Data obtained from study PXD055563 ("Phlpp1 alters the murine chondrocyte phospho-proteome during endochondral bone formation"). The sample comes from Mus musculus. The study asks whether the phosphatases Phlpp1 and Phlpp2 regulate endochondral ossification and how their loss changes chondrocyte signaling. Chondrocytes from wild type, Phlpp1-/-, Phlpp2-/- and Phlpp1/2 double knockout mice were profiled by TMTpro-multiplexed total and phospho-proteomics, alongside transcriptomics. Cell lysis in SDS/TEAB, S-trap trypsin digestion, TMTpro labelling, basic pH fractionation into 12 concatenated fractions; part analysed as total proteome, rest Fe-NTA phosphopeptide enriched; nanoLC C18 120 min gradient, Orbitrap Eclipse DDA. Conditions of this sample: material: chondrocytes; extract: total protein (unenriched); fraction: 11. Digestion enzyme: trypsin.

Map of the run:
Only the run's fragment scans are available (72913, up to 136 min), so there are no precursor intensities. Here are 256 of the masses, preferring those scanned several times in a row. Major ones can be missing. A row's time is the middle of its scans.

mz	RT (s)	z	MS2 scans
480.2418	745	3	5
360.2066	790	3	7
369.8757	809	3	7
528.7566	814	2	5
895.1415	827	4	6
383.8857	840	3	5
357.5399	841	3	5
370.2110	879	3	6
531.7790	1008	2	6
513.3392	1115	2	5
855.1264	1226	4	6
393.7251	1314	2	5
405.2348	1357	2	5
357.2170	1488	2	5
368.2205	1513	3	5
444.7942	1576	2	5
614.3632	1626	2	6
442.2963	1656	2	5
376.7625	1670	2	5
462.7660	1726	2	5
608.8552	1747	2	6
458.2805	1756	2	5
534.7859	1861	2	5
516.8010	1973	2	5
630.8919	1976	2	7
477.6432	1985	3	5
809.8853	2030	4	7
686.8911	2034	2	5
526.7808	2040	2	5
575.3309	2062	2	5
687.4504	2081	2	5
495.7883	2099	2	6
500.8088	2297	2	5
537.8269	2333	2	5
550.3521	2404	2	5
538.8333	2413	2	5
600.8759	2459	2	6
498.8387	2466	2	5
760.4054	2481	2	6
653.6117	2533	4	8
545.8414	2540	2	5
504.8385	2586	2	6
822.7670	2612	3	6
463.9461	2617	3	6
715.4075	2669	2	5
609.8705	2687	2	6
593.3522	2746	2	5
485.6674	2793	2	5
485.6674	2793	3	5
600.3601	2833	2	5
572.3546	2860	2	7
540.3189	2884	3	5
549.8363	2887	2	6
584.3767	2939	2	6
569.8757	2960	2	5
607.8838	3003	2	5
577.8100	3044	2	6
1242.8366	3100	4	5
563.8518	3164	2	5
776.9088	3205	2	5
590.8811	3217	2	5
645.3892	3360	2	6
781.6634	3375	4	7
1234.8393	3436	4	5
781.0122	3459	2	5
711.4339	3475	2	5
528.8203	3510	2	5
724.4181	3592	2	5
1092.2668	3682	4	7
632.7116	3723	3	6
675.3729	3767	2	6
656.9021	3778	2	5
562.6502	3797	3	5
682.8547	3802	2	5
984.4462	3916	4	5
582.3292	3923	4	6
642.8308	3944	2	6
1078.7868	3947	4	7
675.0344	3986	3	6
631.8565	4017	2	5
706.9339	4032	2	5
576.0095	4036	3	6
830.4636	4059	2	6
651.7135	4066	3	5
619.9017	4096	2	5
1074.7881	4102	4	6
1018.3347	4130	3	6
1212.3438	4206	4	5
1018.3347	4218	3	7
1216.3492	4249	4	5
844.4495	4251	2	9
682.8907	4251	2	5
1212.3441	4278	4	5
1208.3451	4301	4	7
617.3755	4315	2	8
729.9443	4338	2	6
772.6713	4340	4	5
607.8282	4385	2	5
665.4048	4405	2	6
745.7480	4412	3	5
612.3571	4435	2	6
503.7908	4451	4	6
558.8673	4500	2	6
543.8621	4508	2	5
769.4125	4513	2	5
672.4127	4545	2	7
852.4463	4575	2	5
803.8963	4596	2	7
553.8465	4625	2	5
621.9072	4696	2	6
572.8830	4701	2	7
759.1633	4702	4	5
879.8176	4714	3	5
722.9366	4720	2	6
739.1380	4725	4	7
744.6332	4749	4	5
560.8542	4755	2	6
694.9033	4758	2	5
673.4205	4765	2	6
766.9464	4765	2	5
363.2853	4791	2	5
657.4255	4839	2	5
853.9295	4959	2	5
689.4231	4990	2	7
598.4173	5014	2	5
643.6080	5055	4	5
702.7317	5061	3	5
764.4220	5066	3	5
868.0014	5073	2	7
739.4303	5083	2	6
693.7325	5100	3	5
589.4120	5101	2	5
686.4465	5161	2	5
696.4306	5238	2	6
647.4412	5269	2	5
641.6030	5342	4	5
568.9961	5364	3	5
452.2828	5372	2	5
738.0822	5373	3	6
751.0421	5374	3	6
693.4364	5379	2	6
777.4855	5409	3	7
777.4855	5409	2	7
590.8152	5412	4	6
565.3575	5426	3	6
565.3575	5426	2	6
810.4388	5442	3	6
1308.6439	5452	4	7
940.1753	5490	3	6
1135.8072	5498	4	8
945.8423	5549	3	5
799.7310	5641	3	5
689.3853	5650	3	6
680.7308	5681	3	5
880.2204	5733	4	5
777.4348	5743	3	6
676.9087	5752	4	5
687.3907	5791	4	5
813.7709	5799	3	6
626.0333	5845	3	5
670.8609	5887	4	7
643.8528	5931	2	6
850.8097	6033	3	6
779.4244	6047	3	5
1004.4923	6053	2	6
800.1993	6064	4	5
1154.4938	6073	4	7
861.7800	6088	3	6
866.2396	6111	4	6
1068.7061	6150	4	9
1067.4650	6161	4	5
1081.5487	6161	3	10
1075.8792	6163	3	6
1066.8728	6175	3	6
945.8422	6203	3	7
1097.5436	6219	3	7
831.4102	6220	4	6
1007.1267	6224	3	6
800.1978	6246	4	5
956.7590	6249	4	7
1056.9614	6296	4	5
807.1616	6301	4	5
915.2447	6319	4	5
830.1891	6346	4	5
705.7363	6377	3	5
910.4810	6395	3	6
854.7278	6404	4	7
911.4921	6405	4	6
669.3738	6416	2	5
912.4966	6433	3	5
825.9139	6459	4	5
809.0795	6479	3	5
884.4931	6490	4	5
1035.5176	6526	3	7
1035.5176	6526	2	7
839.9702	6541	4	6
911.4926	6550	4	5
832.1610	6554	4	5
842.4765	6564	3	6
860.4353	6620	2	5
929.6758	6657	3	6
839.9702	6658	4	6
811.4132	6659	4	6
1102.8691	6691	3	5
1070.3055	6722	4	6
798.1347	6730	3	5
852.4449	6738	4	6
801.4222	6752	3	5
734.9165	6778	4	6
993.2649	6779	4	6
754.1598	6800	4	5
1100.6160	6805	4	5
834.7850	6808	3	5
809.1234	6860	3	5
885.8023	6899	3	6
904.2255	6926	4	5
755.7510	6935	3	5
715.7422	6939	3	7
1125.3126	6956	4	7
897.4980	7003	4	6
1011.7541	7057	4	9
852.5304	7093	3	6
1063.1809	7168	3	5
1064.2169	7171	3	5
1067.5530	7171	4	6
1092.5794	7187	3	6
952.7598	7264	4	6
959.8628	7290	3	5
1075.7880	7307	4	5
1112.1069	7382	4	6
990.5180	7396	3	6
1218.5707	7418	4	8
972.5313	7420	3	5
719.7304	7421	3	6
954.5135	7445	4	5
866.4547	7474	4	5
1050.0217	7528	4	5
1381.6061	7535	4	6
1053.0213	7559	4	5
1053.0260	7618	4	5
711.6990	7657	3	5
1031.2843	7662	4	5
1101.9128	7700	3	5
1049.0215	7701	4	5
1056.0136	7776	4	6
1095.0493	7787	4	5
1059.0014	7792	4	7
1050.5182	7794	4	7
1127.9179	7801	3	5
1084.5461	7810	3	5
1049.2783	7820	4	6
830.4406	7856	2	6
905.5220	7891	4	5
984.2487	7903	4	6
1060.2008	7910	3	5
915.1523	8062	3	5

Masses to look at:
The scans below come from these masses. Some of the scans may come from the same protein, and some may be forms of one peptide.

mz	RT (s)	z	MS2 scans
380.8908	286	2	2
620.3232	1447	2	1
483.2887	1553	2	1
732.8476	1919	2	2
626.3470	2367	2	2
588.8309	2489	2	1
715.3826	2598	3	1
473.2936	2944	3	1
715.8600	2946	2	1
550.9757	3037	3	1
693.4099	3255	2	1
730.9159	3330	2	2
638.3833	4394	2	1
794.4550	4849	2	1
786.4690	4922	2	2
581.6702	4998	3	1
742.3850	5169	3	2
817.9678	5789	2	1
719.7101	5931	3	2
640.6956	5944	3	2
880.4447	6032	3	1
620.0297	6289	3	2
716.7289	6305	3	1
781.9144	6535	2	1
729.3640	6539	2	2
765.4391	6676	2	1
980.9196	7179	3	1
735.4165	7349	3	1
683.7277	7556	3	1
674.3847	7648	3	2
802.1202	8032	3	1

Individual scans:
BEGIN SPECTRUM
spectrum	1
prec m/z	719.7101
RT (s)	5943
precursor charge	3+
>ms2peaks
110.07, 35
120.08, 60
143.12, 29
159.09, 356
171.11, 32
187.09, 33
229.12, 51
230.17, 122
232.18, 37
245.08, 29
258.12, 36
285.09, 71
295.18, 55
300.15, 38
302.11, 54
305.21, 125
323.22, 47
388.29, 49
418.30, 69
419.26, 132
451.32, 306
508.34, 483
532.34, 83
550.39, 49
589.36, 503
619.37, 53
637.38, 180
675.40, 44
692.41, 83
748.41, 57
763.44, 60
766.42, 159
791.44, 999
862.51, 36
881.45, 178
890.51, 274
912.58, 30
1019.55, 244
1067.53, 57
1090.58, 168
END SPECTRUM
Putative peptide: [+304.2071]-NLGMAVEAWDEEGK[+304.2071] (confident)
Source protein: Acetoacetyl-CoA synthetase (Aacs, Q9D2R0)
Peak annotations:
- 451.32: y1
- 508.34: y2
- 637.38: y3
- 766.42: y4
- 881.45: y5
- 1067.53: y6
- 419.26: b1
- 532.34: b2
- 589.36: b3
- 791.44: b5
- 890.51: b6
- 1019.55: b7
- 1090.58: b8
- 619.37: y3-H2O
- 748.41: y4-H2O
- 763.44: a5
- 862.51: a6
- 143.12: internal LG-CO
- 171.11: internal LG
- 229.12: internal VE
- 245.08: internal DE
- 258.12: internal AW
- 300.15: internal AVE
- 302.11: internal WD
- 159.09: Imm-W
- 305.21: cleaved tag

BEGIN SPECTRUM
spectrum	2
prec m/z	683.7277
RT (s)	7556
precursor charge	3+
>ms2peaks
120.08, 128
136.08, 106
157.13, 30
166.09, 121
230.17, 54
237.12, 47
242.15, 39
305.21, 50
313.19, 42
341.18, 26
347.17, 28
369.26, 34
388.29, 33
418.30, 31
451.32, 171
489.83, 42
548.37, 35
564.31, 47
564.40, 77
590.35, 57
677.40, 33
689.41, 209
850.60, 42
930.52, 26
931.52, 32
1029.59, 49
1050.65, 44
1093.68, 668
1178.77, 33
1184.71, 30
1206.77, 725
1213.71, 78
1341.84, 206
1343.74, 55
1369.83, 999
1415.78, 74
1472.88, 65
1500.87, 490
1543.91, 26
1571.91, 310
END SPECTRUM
Putative peptide: [+304.2071]-K[+304.2071]LQDLYMALQAF (confident)
Source protein: ATP-dependent RNA helicase DHX29 (Dhx29, Q6PGC1)
Peak annotations:
- 166.09: y1
- 237.12: y2
- 369.26: b1^2
- 850.60: b2
- 489.83: b3^2
- 1093.68: b4
- 1206.77: b5
- 1369.83: b6
- 1500.87: b7
- 1571.91: b8
- 347.17: y3-H2O
- 1178.77: a5
- 1341.84: a6
- 1472.88: a7
- 1543.91: a8
- 242.15: internal LQ
- 313.19: internal ALQ
- 120.08: Imm-F
- 136.08: Imm-Y
- 305.21: cleaved tag

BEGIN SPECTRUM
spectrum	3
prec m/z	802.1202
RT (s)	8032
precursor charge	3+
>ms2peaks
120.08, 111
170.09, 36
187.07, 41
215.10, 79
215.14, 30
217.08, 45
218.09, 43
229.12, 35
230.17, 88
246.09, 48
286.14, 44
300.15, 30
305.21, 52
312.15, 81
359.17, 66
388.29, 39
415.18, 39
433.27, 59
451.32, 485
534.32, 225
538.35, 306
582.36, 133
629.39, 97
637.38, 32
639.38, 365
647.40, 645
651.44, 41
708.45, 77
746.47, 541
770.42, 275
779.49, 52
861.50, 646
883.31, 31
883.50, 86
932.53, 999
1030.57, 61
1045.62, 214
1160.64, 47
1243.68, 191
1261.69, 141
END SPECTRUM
Putative peptide: [+304.2071]-GATIVDALDTLFIMGMK[+304.2071] (confident)
Source protein: Mannosyl-oligosaccharide 1,2-alpha-mannosidase IA (Man1a1, P45700)
Peak annotations:
- 451.32: y1
- 582.36: y2
- 639.38: y3
- 770.42: y4
- 883.50: y5
- 1030.57: y6
- 433.27: b2
- 534.32: b3
- 647.40: b4
- 746.47: b5
- 861.50: b6
- 932.53: b7
- 1045.62: b8
- 1160.64: b9
- 1261.69: b10
- 629.39: b4-H2O
- 1243.68: b10-H2O
- 187.07: internal DA
- 215.10: internal VD
- 215.14: internal TI
- 217.08: internal DT
- 229.12: internal LD
- 286.14: internal VDA
- 300.15: internal DAL
- 415.18: internal DALD
- 120.08: Imm-F
- 305.21: cleaved tag

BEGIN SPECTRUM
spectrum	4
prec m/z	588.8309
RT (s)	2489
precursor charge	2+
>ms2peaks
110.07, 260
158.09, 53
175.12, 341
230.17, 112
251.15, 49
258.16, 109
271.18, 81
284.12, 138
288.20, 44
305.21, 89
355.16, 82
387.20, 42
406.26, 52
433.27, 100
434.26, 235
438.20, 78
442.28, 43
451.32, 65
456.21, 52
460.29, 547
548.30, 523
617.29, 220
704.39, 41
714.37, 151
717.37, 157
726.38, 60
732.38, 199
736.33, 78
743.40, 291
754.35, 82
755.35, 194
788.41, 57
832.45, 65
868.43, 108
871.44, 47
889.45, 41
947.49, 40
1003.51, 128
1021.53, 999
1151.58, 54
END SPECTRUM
Putative peptide: [+304.2071]-EPADATIR (confident)
Source protein: Mannosyl-oligosaccharide 1,2-alpha-mannosidase IA (Man1a1, P45700)
Peak annotations:
- 175.12: y1
- 288.20: y2
- 460.29: y4
- 743.40: y7
- 434.26: b1
- 717.37: b4
- 788.41: b5
- 889.45: b6
- 158.09: y1-NH3
- 271.18: y2-NH3
- 442.28: y4-H2O
- 726.38: y7-NH3
- 871.44: b6-H2O
- 406.26: a1
- 284.12: internal PAD
- 355.16: internal PADA
- 456.21: internal PADAT
- 305.21: cleaved tag

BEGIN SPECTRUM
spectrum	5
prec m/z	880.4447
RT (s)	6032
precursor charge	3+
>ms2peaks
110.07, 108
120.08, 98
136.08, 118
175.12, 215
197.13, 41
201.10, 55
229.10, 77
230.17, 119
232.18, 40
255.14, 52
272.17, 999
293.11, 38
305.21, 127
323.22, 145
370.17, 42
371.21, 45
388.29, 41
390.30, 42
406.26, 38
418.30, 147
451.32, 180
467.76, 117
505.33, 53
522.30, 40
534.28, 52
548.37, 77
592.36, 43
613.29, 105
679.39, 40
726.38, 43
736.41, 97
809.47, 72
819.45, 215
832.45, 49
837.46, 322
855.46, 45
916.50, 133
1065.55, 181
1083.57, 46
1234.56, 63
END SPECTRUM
Putative peptide: [+304.2071]-LSSSGTPMLAGVSEYELPEDPR (confident)
Source protein: Fibroblast growth factor receptor 1 (Fgfr1, P16092)
Peak annotations:
- 175.12: y1
- 272.17: y2
- 613.29: y5
- 726.38: y6
- 1234.56: y10
- 418.30: b1
- 505.33: b2
- 592.36: b3
- 679.39: b4
- 736.41: b5
- 837.46: b6
- 1065.55: b8
- 255.14: y2-NH3
- 370.17: y3-NH3
- 819.45: b6-H2O
- 916.50: b7-H2O
- 390.30: a1
- 809.47: a6
- 201.10: internal PM-CO
- 229.10: internal PM
- 293.11: internal EY
- 136.08: Imm-Y
- 305.21: cleaved tag

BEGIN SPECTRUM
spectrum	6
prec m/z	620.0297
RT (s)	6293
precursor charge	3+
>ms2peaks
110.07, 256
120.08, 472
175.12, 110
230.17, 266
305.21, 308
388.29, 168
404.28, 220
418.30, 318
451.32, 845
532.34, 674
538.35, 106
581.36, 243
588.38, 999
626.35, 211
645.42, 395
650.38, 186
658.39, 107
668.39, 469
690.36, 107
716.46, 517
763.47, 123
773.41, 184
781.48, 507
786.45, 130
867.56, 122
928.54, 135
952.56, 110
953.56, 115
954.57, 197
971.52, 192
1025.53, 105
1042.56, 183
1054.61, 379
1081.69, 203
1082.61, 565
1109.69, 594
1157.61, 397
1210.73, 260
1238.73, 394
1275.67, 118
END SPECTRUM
Putative peptide: [+304.2071]-LYSLFNDIHK[+304.2071] (confident)
Source protein: CCN family member 1 (Ccn1, P18406)
Peak annotations:
- 451.32: y1
- 588.38: y2
- 418.30: b1
- 581.36: b2
- 668.39: b3
- 781.48: b4
- 928.54: b5
- 1157.61: b7
- 650.38: b3-H2O
- 763.47: b4-H2O
- 110.07: Imm-H
- 120.08: Imm-F
- 305.21: cleaved tag

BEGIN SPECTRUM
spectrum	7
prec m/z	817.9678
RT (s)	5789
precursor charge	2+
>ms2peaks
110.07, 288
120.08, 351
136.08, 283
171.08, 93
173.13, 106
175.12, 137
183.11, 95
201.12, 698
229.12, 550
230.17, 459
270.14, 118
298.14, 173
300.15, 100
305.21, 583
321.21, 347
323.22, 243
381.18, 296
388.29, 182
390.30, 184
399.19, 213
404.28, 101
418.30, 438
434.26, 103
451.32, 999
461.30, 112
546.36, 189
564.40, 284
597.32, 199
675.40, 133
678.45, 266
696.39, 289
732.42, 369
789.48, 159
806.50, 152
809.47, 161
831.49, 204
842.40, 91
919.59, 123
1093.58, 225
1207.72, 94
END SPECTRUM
Putative peptide: DLSTVEALQNLK[+304.2071] (confident)
Source protein: Acidic leucine-rich nuclear phosphoprotein 32 family member E (Anp32e, P97822)
Peak annotations:
- 451.32: y1
- 564.40: y2
- 678.45: y3
- 806.50: y4
- 919.59: y5
- 229.12: b2
- 789.48: y4-NH3
- 298.14: b3-H2O
- 399.19: b4-H2O
- 201.12: a2
- 300.15: internal VEA
- 305.21: cleaved tag

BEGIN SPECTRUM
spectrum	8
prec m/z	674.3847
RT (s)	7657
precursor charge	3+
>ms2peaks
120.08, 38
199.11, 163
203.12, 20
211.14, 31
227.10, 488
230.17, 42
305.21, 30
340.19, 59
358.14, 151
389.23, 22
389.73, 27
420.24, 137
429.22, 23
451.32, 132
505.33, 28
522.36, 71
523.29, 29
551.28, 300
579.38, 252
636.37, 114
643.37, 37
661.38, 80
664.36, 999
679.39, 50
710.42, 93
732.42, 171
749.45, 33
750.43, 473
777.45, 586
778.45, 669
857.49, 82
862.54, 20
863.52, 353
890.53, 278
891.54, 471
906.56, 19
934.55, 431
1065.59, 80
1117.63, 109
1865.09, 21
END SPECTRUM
Putative peptide: [+304.2071]-SISSALAMVFMGAK[+304.2071] (confident)
Source protein: Serpin B6 (Serpinb6, Q60854)
Peak annotations:
- 451.32: y1
- 522.36: y2
- 579.38: y3
- 710.42: y4
- 857.49: y5
- 505.33: b2
- 679.39: b4
- 750.43: b5
- 863.52: b6
- 934.55: b7
- 1065.59: b8
- 661.38: b4-H2O
- 732.42: b5-H2O
- 906.56: a7
- 120.08: Imm-F
- 305.21: cleaved tag

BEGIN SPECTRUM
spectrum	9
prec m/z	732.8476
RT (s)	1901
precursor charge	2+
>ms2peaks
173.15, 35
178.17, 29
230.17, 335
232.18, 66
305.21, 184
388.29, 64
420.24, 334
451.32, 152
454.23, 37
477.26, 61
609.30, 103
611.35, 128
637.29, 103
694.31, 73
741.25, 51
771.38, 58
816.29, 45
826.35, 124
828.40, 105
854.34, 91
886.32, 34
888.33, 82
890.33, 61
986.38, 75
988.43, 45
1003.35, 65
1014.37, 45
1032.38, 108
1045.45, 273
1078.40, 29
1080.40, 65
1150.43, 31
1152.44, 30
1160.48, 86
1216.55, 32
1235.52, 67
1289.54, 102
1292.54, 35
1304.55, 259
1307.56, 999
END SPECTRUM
Putative peptide: [+304.2071]-DGC[+57.0215]GC[+57.0215]C[+57.0215]K[+304.2071] (confident)
Source protein: CCN family member 1 (Ccn1, P18406) (or a close relative)
Peak annotations:
- 451.32: y1
- 611.35: y2
- 771.38: y3
- 828.40: y4
- 988.43: y5
- 1045.45: y6
- 420.24: b1
- 477.26: b2
- 637.29: b3
- 694.31: b4
- 854.34: b5
- 1014.37: b6
- 609.30: a3
- 826.35: a5
- 986.38: a6
- 305.21: cleaved tag

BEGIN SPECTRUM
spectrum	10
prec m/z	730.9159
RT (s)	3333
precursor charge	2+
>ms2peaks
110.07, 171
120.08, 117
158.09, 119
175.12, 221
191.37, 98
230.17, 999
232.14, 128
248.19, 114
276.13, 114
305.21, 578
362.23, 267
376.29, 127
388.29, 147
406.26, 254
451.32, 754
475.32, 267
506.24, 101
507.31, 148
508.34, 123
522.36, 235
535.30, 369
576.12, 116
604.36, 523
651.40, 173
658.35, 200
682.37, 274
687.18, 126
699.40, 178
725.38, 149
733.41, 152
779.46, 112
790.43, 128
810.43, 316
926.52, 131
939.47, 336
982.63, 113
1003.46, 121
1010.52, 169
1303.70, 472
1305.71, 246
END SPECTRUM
Putative peptide: [+304.2071]-TEFQEAK[+304.2071] (confident)
Source protein: Mannosyl-oligosaccharide 1,2-alpha-mannosidase IA (Man1a1, P45700)
Peak annotations:
- 451.32: y1
- 522.36: y2
- 651.40: y3
- 779.46: y4
- 926.52: y5
- 406.26: b1
- 535.30: b2
- 682.37: b3
- 810.43: b4
- 939.47: b5
- 1010.52: b6
- 507.31: a2
- 120.08: Imm-F
- 305.21: cleaved tag
Probably mixed in: [+304.2071]-GLEEGQAQAGQC[+57.0215]PSLEGR/3 at m/z 731.03, with y1 175.12, y2 232.14, b2 475.32, b3 604.36, y6 658.35, b4 733.41, b5 790.43, y9 1003.46

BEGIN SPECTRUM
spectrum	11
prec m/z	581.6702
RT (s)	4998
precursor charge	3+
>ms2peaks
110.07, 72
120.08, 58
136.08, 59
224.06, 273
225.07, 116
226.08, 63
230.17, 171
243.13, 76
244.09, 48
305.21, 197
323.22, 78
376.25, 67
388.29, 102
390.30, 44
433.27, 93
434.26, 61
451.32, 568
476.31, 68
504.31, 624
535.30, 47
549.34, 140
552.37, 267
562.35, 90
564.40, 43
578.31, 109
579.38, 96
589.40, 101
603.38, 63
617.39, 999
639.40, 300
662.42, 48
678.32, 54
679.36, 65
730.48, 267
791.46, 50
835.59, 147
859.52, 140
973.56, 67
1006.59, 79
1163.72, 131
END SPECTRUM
Putative peptide: [+304.2071]-AGAIIENMSTK[+304.2071] (confident)
Source protein: Protein wntless homolog (Wls, Q6DID7)
Peak annotations:
- 451.32: y1
- 552.37: y2
- 639.40: y3
- 376.25: b1
- 433.27: b2
- 504.31: b3
- 617.39: b4
- 730.48: b5
- 859.52: b6
- 973.56: b7
- 476.31: a3
- 589.40: a4
- 226.08: internal EN-H2O
- 243.13: internal IE
- 244.09: internal EN
- 305.21: cleaved tag

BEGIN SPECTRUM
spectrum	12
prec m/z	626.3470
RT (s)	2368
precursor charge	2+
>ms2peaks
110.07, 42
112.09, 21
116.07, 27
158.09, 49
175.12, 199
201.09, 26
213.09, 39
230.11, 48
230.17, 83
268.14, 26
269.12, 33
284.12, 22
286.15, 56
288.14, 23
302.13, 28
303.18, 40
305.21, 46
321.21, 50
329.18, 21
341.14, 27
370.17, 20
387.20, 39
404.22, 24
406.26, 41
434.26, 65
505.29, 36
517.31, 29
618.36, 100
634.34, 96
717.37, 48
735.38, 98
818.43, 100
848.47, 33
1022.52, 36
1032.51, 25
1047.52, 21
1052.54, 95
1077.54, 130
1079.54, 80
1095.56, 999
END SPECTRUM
Putative peptide: [+304.2071]-EAETLTQR (confident)
Source protein: Myosin-14 (Myh14, Q6URW6)
Peak annotations:
- 175.12: y1
- 303.18: y2
- 404.22: y3
- 517.31: y4
- 618.36: y5
- 818.43: y7
- 434.26: b1
- 505.29: b2
- 634.34: b3
- 735.38: b4
- 848.47: b5
- 158.09: y1-NH3
- 286.15: y2-NH3
- 387.20: y3-NH3
- 717.37: b4-H2O
- 406.26: a1
- 284.12: internal AET-H2O
- 302.13: internal AET
- 112.09: Imm-R-NH3
- 305.21: cleaved tag

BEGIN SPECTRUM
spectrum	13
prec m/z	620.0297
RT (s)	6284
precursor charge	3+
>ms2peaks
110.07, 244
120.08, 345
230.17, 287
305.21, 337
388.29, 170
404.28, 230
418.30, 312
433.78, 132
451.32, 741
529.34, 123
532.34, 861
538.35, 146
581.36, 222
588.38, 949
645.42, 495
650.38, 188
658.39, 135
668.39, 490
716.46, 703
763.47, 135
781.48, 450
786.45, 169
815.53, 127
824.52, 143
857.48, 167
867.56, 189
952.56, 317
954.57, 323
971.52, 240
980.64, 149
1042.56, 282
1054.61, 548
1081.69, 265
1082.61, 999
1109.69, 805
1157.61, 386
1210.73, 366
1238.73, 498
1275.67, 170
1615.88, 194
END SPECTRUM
Same precursor as scan 6 and at about the same time. Shared peaks include scan 6's b1, b2, b3, b4, b7, y1 and y2.
Putative peptide: [+304.2071]-LYSLFNDIHK[+304.2071] (confident)
Source protein: CCN family member 1 (Ccn1, P18406)
Peak annotations:
- 451.32: y1
- 588.38: y2
- 418.30: b1
- 581.36: b2
- 668.39: b3
- 781.48: b4
- 1157.61: b7
- 650.38: b3-H2O
- 763.47: b4-H2O
- 110.07: Imm-H
- 120.08: Imm-F
- 305.21: cleaved tag

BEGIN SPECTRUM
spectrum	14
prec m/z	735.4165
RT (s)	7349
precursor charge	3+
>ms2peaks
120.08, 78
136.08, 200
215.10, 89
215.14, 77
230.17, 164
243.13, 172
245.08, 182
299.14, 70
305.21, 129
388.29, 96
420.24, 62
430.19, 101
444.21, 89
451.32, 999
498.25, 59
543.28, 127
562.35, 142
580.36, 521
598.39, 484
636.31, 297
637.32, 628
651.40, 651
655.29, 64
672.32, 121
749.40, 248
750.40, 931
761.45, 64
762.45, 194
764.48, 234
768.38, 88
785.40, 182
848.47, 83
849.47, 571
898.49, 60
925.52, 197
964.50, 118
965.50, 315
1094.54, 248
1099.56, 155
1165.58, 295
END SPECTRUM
Putative peptide: LELSDNIISGGLEVLAEK[+304.2071] (confident)
Source protein: Acidic leucine-rich nuclear phosphoprotein 32 family member E (Anp32e, P97822)
Peak annotations:
- 451.32: y1
- 580.36: y2
- 651.40: y3
- 764.48: y4
- 243.13: b2
- 672.32: b6
- 785.40: b7
- 898.49: b8
- 1099.56: b11
- 562.35: y2-H2O
- 655.29: b6-NH3
- 768.38: b7-NH3
- 215.14: a2
- 430.19: internal LSDN
- 305.21: cleaved tag

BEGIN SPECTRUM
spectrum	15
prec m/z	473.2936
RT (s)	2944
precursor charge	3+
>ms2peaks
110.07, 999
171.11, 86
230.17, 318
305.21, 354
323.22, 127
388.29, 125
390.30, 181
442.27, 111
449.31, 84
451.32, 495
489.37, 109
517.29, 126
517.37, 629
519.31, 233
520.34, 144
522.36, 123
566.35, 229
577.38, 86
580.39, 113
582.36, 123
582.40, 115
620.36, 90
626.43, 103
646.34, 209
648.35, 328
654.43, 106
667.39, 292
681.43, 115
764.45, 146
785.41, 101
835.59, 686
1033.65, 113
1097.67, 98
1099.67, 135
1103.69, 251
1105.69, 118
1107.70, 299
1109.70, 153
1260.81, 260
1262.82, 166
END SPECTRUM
Putative peptide: [+304.2071]-LVHPTDK[+304.2071] (confident)
Source protein: Cytoplasmic FMR1-interacting protein 1 (Cyfip1, Q7TMB8) (or a close relative)
Peak annotations:
- 451.32: y1
- 566.35: y2
- 667.39: y3
- 764.45: y4
- 517.37: b2
- 654.43: b3
- 390.30: a1
- 489.37: a2
- 626.43: a3
- 110.07: Imm-H
- 305.21: cleaved tag

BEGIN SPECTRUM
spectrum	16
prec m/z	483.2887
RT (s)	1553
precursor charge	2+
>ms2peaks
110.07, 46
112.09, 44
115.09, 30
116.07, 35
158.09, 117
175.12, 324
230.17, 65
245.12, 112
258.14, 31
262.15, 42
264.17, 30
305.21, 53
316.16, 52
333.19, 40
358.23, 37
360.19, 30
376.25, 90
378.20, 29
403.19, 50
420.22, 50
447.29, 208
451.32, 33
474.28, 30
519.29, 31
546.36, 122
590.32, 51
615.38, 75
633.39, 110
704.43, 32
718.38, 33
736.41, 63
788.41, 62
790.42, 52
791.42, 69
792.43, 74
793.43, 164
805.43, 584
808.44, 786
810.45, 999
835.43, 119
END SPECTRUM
Putative peptide: [+304.2071]-AAVSASR (confident)
Source protein: ATP-dependent RNA helicase DHX29 (Dhx29, Q6PGC1)
Peak annotations:
- 175.12: y1
- 262.15: y2
- 333.19: y3
- 420.22: y4
- 519.29: y5
- 590.32: y6
- 376.25: b1
- 447.29: b2
- 546.36: b3
- 633.39: b4
- 704.43: b5
- 158.09: y1-NH3
- 245.12: y2-NH3
- 316.16: y3-NH3
- 403.19: y4-NH3
- 615.38: b4-H2O
- 474.28: precursor-H2O^2
- 258.14: internal AVS
- 112.09: Imm-R-NH3
- 305.21: cleaved tag

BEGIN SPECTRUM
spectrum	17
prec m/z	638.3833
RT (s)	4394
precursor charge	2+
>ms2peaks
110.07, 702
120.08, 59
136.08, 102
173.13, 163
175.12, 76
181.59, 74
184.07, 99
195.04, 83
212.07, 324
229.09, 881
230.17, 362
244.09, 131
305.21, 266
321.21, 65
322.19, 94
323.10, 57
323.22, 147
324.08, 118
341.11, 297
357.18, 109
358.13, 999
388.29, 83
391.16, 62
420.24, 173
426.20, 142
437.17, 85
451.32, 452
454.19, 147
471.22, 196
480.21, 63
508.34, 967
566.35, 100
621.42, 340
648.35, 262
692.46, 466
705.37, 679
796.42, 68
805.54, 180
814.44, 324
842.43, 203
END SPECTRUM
Putative peptide: NNELIAIGK[+304.2071] (confident)
Source protein: CCN family member 1 (Ccn1, P18406)
Peak annotations:
- 451.32: y1
- 508.34: y2
- 621.42: y3
- 692.46: y4
- 805.54: y5
- 229.09: b2
- 358.13: b3
- 471.22: b4
- 212.07: b2-NH3
- 341.11: b3-NH3
- 454.19: b4-NH3
- 244.09: internal NE
- 357.18: internal NEL
- 305.21: cleaved tag

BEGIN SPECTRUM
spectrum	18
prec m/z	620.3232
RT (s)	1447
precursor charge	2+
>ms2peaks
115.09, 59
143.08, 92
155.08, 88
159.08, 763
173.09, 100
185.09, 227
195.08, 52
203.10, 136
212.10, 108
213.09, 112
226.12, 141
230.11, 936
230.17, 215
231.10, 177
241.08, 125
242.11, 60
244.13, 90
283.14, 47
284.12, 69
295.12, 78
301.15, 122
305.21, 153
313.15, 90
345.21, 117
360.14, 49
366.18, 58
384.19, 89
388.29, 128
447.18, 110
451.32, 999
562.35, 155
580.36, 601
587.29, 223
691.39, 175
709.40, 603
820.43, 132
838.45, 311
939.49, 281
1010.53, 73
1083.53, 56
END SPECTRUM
Putative peptide: SAAATEEEK[+304.2071] (confident)
Source protein: ATP-dependent RNA helicase DHX29 (Dhx29, Q6PGC1)
Peak annotations:
- 451.32: y1
- 580.36: y2
- 709.40: y3
- 838.45: y4
- 939.49: y5
- 1010.53: y6
- 159.08: b2
- 230.11: b3
- 301.15: b4
- 562.35: y2-H2O
- 691.39: y3-H2O
- 820.43: y4-H2O
- 212.10: b3-H2O
- 283.14: b4-H2O
- 384.19: b5-H2O
- 115.09: internal AA-CO
- 143.08: internal AA
- 155.08: internal AT-H2O
- 173.09: internal AT
- 203.10: internal TE-CO
- 213.09: internal TE-H2O
- 226.12: internal AAT-H2O
- 231.10: internal TE
- 244.13: internal AAT
- 360.14: internal TEE
- 305.21: cleaved tag

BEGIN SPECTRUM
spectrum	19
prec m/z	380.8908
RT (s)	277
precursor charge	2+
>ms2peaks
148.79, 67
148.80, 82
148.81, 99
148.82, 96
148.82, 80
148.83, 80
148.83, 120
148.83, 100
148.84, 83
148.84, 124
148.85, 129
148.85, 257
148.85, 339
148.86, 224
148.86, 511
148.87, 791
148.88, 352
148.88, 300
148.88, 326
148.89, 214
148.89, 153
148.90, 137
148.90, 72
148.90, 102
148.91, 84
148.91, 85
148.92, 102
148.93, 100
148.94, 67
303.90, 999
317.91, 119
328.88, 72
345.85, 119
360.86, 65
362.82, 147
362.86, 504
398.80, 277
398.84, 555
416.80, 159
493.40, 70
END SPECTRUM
Putative peptide: none found

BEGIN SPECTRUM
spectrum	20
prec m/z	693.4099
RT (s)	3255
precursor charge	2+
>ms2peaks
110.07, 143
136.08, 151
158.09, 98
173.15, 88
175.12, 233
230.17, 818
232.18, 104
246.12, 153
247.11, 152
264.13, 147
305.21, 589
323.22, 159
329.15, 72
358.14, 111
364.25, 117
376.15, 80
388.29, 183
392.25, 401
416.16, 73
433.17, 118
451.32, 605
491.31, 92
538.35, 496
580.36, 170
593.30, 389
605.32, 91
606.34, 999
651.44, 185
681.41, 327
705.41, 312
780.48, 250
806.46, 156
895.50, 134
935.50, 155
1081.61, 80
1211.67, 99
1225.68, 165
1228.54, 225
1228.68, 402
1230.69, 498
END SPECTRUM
Putative peptide: [+304.2071]-SVDVTEK[+304.2071] (confident)
Source protein: ATP-dependent RNA helicase DHX29 (Dhx29, Q6PGC1) (or a close relative)
Peak annotations:
- 451.32: y1
- 580.36: y2
- 681.41: y3
- 780.48: y4
- 895.50: y5
- 392.25: b1
- 491.31: b2
- 606.34: b3
- 705.41: b4
- 806.46: b5
- 935.50: b6
- 364.25: a1
- 305.21: cleaved tag

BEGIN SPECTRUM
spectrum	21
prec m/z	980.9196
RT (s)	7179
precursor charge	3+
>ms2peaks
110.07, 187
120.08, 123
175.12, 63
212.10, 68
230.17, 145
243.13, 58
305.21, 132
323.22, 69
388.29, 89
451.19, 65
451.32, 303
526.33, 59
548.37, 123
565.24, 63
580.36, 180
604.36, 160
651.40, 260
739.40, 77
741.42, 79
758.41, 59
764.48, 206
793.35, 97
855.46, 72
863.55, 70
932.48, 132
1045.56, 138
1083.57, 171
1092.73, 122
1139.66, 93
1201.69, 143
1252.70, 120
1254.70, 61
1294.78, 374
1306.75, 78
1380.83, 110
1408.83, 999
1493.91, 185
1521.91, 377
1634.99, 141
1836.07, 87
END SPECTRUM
Against scan 14, the neutral mass is about 736.51 Da heavier. Shared peaks include scan 14's y1, y2, y3 and y4. Moved by the same mass: scan 14's b6 to 1408.83 (b7 here), b7 to 1521.91 (b8 here), b8 to 1634.99 (b9 here), b11 to 1836.07 (b12 here).
Putative peptide: [+304.2071]-K[+304.2071]LELSDNIISGGLEVLAEK[+304.2071] (confident)
Source protein: Acidic leucine-rich nuclear phosphoprotein 32 family member E (Anp32e, P97822)
Peak annotations:
- 451.32: y1
- 580.36: y2
- 651.40: y3
- 764.48: y4
- 863.55: y5
- 1306.75: y10
- 1092.73: b4
- 1294.78: b6
- 1408.83: b7
- 1521.91: b8
- 1634.99: b9
- 1836.07: b12
- 1380.83: a7
- 1493.91: a8
- 243.13: internal LE
- 305.21: cleaved tag

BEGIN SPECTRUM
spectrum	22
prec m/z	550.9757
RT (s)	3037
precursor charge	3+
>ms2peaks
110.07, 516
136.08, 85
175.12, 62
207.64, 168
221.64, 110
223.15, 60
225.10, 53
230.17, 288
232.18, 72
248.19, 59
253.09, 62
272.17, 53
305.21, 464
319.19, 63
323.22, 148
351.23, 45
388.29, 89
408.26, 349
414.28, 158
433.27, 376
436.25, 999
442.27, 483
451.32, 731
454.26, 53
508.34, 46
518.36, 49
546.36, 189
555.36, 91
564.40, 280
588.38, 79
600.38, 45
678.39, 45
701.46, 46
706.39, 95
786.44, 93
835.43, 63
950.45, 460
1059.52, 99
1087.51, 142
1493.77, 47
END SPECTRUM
Putative peptide: [+304.2071]-QIC[+57.0215]EDHIK[+304.2071] (confident)
Source protein: Cullin-4B (Cul4b, A2A432)
Peak annotations:
- 451.32: y1
- 564.40: y2
- 701.46: y3
- 351.23: y3^2
- 433.27: b1
- 546.36: b2
- 706.39: b3
- 835.43: b4
- 950.45: b5
- 1087.51: b6
- 518.36: a2
- 678.39: a3
- 1059.52: a6
- 225.10: internal DH-CO
- 253.09: internal DH
- 110.07: Imm-H
- 305.21: cleaved tag

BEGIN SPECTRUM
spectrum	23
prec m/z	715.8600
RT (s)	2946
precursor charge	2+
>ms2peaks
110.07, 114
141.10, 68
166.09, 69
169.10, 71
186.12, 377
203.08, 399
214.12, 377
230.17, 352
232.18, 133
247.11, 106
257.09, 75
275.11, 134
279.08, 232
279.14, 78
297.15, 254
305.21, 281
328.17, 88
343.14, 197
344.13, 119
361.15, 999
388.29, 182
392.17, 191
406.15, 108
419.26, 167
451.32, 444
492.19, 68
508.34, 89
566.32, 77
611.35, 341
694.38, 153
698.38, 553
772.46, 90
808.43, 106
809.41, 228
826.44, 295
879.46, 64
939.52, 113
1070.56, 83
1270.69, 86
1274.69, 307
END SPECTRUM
Putative peptide: NVM[+15.9949]MIQSC[+57.0215]K[+304.2071] (confident)
Source protein: CCN family member 1 (Ccn1, P18406)
Peak annotations:
- 451.32: y1
- 611.35: y2
- 698.38: y3
- 826.44: y4
- 939.52: y5
- 1070.56: y6
- 214.12: b2
- 361.15: b3
- 492.19: b4
- 808.43: y4-H2O
- 809.41: y4-NH3
- 297.15: b3-CH4SO
- 343.14: b3-H2O
- 344.13: b3-NH3
- 186.12: a2
- 247.11: internal VM[+15.9949]
- 279.08: internal M[+15.9949]M
- 392.17: internal M[+15.9949]MI
- 305.21: cleaved tag

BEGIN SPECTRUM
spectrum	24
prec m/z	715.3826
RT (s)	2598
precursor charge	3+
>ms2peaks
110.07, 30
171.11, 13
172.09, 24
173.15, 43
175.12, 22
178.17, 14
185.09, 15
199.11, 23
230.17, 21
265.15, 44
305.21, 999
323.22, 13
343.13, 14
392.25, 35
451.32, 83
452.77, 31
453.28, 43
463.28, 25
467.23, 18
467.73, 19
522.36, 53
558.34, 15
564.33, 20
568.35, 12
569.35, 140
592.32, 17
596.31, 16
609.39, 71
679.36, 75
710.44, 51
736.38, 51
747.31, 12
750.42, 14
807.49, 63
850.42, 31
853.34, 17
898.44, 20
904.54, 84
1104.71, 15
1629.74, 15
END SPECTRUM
Putative peptide: [+304.2071]-SATDGNTSTTPPTSAK[+304.2071] (confident)
Source protein: Cullin-4B (Cul4b, A2A432)
Peak annotations:
- 451.32: y1
- 522.36: y2
- 609.39: y3
- 710.44: y4
- 807.49: y5
- 904.54: y6
- 452.77: y6^2
- 392.25: b1
- 463.28: b2
- 564.33: b3
- 679.36: b4
- 736.38: b5
- 850.42: b6
- 305.21: cleaved tag

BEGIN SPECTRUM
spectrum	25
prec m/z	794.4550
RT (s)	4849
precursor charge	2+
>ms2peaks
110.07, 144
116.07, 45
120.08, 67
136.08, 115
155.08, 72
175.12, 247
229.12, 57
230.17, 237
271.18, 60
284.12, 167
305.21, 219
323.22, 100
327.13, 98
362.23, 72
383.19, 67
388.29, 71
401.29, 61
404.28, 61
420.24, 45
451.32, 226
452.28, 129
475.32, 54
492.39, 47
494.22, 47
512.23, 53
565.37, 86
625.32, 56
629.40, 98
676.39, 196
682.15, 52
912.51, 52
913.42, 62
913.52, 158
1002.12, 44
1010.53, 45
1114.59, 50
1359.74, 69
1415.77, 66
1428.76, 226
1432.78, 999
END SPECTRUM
Putative peptide: [+304.2071]-GLSNPGEVEILR (fairly confident)
Source protein: Retinoic acid receptor RXR-beta (Rxrb, P28704)
Peak annotations:
- 175.12: y1
- 401.29: y3
- 629.40: y5
- 912.51: y8
- 362.23: b1
- 475.32: b2
- 676.39: b4
- 271.18: y2-NH3
- 305.21: cleaved tag

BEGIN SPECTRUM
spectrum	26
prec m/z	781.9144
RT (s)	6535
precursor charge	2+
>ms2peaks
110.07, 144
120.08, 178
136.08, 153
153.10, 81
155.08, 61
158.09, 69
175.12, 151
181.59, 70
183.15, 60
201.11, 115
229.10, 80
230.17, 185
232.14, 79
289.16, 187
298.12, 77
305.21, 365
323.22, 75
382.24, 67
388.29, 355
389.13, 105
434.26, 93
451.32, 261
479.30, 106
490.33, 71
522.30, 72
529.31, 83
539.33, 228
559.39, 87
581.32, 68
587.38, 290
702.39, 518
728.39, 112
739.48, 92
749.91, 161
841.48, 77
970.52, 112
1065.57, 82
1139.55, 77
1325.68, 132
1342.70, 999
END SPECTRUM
Putative peptide: [+304.2071]-EFFLELTM[+15.9949]GR (fairly confident)
Source protein: Cytoplasmic FMR1-interacting protein 1 (Cyfip1, Q7TMB8) (or a close relative)
Peak annotations:
- 175.12: y1
- 232.14: y2
- 434.26: b1
- 581.32: b2
- 728.39: b3
- 841.48: b4
- 970.52: b5
- 158.09: y1-NH3
- 529.31: y5-CH4SO
- 1065.57: y9-CH4SO
- 749.91: precursor-CH4SO^2
- 120.08: Imm-F
- 305.21: cleaved tag

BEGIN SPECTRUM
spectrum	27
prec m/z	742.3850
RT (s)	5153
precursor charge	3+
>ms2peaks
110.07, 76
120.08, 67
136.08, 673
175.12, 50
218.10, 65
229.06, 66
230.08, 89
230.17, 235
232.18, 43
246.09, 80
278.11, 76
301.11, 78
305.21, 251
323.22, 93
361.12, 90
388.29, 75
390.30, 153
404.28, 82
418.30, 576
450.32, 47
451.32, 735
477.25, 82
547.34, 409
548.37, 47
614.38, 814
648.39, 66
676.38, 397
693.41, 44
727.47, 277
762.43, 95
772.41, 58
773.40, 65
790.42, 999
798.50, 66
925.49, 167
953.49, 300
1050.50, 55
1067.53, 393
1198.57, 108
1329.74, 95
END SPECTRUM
Putative peptide: [+304.2071]-LEENYNMNDALYK[+304.2071] (confident)
Source protein: Serpin B6 (Serpinb6, Q60854)
Peak annotations:
- 451.32: y1
- 614.38: y2
- 727.47: y3
- 798.50: y4
- 418.30: b1
- 547.34: b2
- 676.38: b3
- 790.42: b4
- 953.49: b5
- 1067.53: b6
- 1198.57: b7
- 772.41: b4-H2O
- 773.40: b4-NH3
- 1050.50: b6-NH3
- 390.30: a1
- 648.39: a3
- 762.43: a4
- 925.49: a5
- 218.10: internal NM-CO
- 230.08: internal ND
- 246.09: internal NM
- 278.11: internal NY
- 301.11: internal NDA
- 361.12: internal MND
- 136.08: Imm-Y
- 305.21: cleaved tag

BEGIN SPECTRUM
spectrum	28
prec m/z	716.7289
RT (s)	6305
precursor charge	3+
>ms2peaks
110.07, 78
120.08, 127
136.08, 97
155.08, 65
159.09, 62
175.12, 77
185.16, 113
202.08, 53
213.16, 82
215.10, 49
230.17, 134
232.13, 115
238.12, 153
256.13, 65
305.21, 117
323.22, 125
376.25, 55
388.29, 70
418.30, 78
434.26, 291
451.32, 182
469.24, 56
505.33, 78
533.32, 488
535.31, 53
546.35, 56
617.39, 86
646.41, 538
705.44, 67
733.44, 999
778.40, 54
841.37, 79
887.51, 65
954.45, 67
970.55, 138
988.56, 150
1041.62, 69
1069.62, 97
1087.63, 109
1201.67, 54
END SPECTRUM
Putative peptide: [+304.2071]-EVLSPGTVNSDTSLVLVN (confident)
Source protein: Serpin B6 (Serpinb6, Q60854)
Peak annotations:
- 232.13: y2
- 434.26: b1
- 533.32: b2
- 646.41: b3
- 733.44: b4
- 887.51: b6
- 988.56: b7
- 1087.63: b8
- 1201.67: b9
- 215.10: y2-NH3
- 970.55: b7-H2O
- 1069.62: b8-H2O
- 505.33: a2
- 705.44: a4
- 155.08: internal PG
- 185.16: internal VL-CO
- 202.08: internal NS
- 213.16: internal VL
- 238.12: internal PGT-H2O
- 256.13: internal PGT
- 469.24: internal PGTVN
- 305.21: cleaved tag

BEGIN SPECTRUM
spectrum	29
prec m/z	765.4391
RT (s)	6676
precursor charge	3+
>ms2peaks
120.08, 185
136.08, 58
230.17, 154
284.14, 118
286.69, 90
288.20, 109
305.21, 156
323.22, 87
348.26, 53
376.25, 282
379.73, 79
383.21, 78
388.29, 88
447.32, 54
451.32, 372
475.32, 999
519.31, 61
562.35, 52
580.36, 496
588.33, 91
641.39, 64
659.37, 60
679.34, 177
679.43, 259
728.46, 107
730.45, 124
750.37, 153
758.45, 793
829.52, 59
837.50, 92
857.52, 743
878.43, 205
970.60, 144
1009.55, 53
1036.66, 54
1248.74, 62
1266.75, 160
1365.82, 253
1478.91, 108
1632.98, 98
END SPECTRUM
Putative peptide: [+304.2071]-AVPWVILSDGDGTVEK[+304.2071] (fairly confident)
Source protein: Soluble calcium-activated nucleotidase 1 (Cant1, Q8VCF1)
Peak annotations:
- 451.32: y1
- 580.36: y2
- 679.43: y3
- 837.50: y5
- 1009.55: y7
- 376.25: b1
- 475.32: b2
- 758.45: b4
- 857.52: b5
- 970.60: b6
- 562.35: y2-H2O
- 348.26: a1
- 447.32: a2
- 730.45: a4
- 829.52: a5
- 284.14: internal PW
- 383.21: internal VPW
- 305.21: cleaved tag

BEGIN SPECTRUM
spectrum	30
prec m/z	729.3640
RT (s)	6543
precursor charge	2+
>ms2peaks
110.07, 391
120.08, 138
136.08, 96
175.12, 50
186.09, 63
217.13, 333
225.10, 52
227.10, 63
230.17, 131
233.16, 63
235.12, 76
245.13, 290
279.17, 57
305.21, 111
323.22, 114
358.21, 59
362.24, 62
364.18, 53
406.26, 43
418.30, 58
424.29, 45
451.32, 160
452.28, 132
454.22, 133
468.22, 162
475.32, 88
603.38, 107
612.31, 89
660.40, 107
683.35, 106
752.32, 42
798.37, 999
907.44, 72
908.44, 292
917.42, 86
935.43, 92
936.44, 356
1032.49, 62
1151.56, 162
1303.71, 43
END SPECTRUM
Putative peptide: [+304.2071]-FC[+57.0215]ADHPFLF (confident)
Source protein: Serpin B6 (Serpinb6, Q60854) (or a close relative)
Peak annotations:
- 279.17: y2
- 452.28: b1
- 612.31: b2
- 683.35: b3
- 798.37: b4
- 935.43: b5
- 468.22: b5^2
- 1032.49: b6
- 917.42: b5-H2O
- 424.29: a1
- 907.44: a5
- 217.13: internal PF-CO
- 235.12: internal HP
- 245.13: internal PF
- 358.21: internal PFL
- 110.07: Imm-H
- 120.08: Imm-F
- 305.21: cleaved tag

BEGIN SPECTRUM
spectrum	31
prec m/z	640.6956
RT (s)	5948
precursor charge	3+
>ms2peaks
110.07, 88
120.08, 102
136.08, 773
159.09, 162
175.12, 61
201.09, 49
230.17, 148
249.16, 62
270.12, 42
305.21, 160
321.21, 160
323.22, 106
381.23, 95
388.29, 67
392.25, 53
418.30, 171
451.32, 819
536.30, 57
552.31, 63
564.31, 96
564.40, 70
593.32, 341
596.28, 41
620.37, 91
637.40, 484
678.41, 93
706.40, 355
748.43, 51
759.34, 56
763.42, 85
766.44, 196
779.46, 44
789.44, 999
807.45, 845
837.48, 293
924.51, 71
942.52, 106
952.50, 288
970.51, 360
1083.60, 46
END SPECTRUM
Putative peptide: [+304.2071]-SSGGLTYIAEWK[+304.2071] (confident)
Source protein: Mannosyl-oligosaccharide 1,2-alpha-mannosidase IA (Man1a1, P45700)
Peak annotations:
- 451.32: y1
- 637.40: y2
- 766.44: y3
- 837.48: y4
- 392.25: b1
- 536.30: b3
- 593.32: b4
- 706.40: b5
- 807.45: b6
- 970.51: b7
- 1083.60: b8
- 620.37: y2-NH3
- 748.43: y3-H2O
- 789.44: b6-H2O
- 952.50: b7-H2O
- 678.41: a5
- 779.46: a6
- 942.52: a7
- 201.09: internal AE
- 136.08: Imm-Y
- 159.09: Imm-W
- 305.21: cleaved tag

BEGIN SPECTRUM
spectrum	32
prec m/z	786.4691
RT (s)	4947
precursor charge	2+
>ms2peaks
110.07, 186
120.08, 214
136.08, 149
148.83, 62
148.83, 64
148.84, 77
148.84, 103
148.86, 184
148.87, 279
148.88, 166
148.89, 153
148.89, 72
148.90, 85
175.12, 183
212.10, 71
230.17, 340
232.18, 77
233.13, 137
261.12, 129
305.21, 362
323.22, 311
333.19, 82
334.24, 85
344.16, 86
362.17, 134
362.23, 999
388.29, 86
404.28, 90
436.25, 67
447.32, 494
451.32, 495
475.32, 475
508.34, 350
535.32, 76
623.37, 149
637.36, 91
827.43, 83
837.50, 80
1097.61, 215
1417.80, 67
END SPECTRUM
Putative peptide: [+304.2071]-GIPYTLN[+0.9840]GK[+304.2071] (confident)
Source protein: Acetoacetyl-CoA synthetase (Aacs, Q9D2R0)
Peak annotations:
- 451.32: y1
- 508.34: y2
- 623.37: y3
- 837.50: y5
- 1097.61: y7
- 362.23: b1
- 475.32: b2
- 334.24: a1
- 447.32: a2
- 233.13: internal PY-CO
- 261.12: internal PY
- 344.16: internal PYT-H2O
- 362.17: internal PYT
- 136.08: Imm-Y
- 305.21: cleaved tag

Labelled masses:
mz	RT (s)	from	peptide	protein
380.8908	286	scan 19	unknown	-
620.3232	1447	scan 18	SAAATEEEK[+304.2071]	Dhx29
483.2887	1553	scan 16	[+304.2071]-AAVSASR	Dhx29
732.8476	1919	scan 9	[+304.2071]-DGC[+57.0215]GC[+57.0215]C[+57.0215]K[+304.2071]	Ccn1 (or a close relative)
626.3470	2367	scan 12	[+304.2071]-EAETLTQR	Myh14
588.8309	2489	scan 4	[+304.2071]-EPADATIR	Man1a1
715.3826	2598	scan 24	[+304.2071]-SATDGNTSTTPPTSAK[+304.2071]	Cul4b
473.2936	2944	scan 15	[+304.2071]-LVHPTDK[+304.2071]	Cyfip1 (or a close relative)
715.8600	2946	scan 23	NVM[+15.9949]MIQSC[+57.0215]K[+304.2071]	Ccn1
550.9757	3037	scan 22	[+304.2071]-QIC[+57.0215]EDHIK[+304.2071]	Cul4b
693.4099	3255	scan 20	[+304.2071]-SVDVTEK[+304.2071]	Dhx29 (or a close relative)
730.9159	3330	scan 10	[+304.2071]-TEFQEAK[+304.2071]	Man1a1
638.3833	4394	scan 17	NNELIAIGK[+304.2071]	Ccn1
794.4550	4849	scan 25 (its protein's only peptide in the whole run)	[+304.2071]-GLSNPGEVEILR	Rxrb (rests on one peptide)
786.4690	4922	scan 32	[+304.2071]-GIPYTLN[+0.9840]GK[+304.2071]	Aacs
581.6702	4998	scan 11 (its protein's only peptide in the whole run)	[+304.2071]-AGAIIENMSTK[+304.2071]	Wls (rests on one peptide)
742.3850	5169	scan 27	[+304.2071]-LEENYNMNDALYK[+304.2071]	Serpinb6
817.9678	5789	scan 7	DLSTVEALQNLK[+304.2071]	Anp32e
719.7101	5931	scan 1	[+304.2071]-NLGMAVEAWDEEGK[+304.2071]	Aacs
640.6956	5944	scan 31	[+304.2071]-SSGGLTYIAEWK[+304.2071]	Man1a1
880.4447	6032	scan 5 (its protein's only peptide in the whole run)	[+304.2071]-LSSSGTPMLAGVSEYELPEDPR	Fgfr1 (rests on one peptide)
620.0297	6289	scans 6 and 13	[+304.2071]-LYSLFNDIHK[+304.2071]	Ccn1
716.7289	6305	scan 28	[+304.2071]-EVLSPGTVNSDTSLVLVN	Serpinb6
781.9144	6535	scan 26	[+304.2071]-EFFLELTM[+15.9949]GR	Cyfip1 (or a close relative)
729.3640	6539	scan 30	[+304.2071]-FC[+57.0215]ADHPFLF	Serpinb6 (or a close relative)
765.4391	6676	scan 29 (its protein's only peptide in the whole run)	[+304.2071]-AVPWVILSDGDGTVEK[+304.2071]	Cant1 (rests on one peptide)
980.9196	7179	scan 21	[+304.2071]-K[+304.2071]LELSDNIISGGLEVLAEK[+304.2071]	Anp32e
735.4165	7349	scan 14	LELSDNIISGGLEVLAEK[+304.2071]	Anp32e
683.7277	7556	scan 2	[+304.2071]-K[+304.2071]LQDLYMALQAF	Dhx29
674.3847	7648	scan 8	[+304.2071]-SISSALAMVFMGAK[+304.2071]	Serpinb6
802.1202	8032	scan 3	[+304.2071]-GATIVDALDTLFIMGMK[+304.2071]	Man1a1

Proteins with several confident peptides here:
- Scans 1 and 32: 2 peptides of Acetoacetyl-CoA synthetase (Aacs, Q9D2R0). These scans cover residues 463-476 and 625-633 of its 672 residues.
- Scans 2, 16, 18 and 20: 4 peptides of ATP-dependent RNA helicase DHX29 (Dhx29, Q6PGC1). These scans cover residues 18-24, 121-132, 345-353 and 1232-1238 of its 1365 residues. 1 of the peptides could also come from a close relative.
- Scans 3, 4, 10 and 31: 4 peptides of Mannosyl-oligosaccharide 1,2-alpha-mannosidase IA (Man1a1, P45700). These scans cover residues 188-195, 240-263 and 454-465 of its 655 residues.
- Scans 6, 9, 13, 17 and 23: 4 peptides of CCN family member 1 (Ccn1, P18406). These scans cover residues 48-54, 191-199, 344-352 and 367-376 of its 379 residues. 1 of the peptides could also come from a close relative.
- Scans 7, 14 and 21: 3 peptides of Acidic leucine-rich nuclear phosphoprotein 32 family member E (Anp32e, P97822). These scans cover residues 68-86 and 102-113 of its 260 residues.
- Scans 8, 27, 28 and 30: 4 peptides of Serpin B6 (Serpinb6, Q60854). These scans cover residues 33-46, 150-167, 278-290 and 351-359 of its 378 residues. 1 of the peptides could also come from a close relative.
- Scans 15 and 26: 2 peptides of Cytoplasmic FMR1-interacting protein 1 (Cyfip1, Q7TMB8). These scans cover residues 416-422 and 625-634 of its 1253 residues. Each could also come from a close relative.
- Scans 22 and 24: 2 peptides of Cullin-4B (Cul4b, A2A432). These scans cover residues 97-112 and 319-326 of its 970 residues.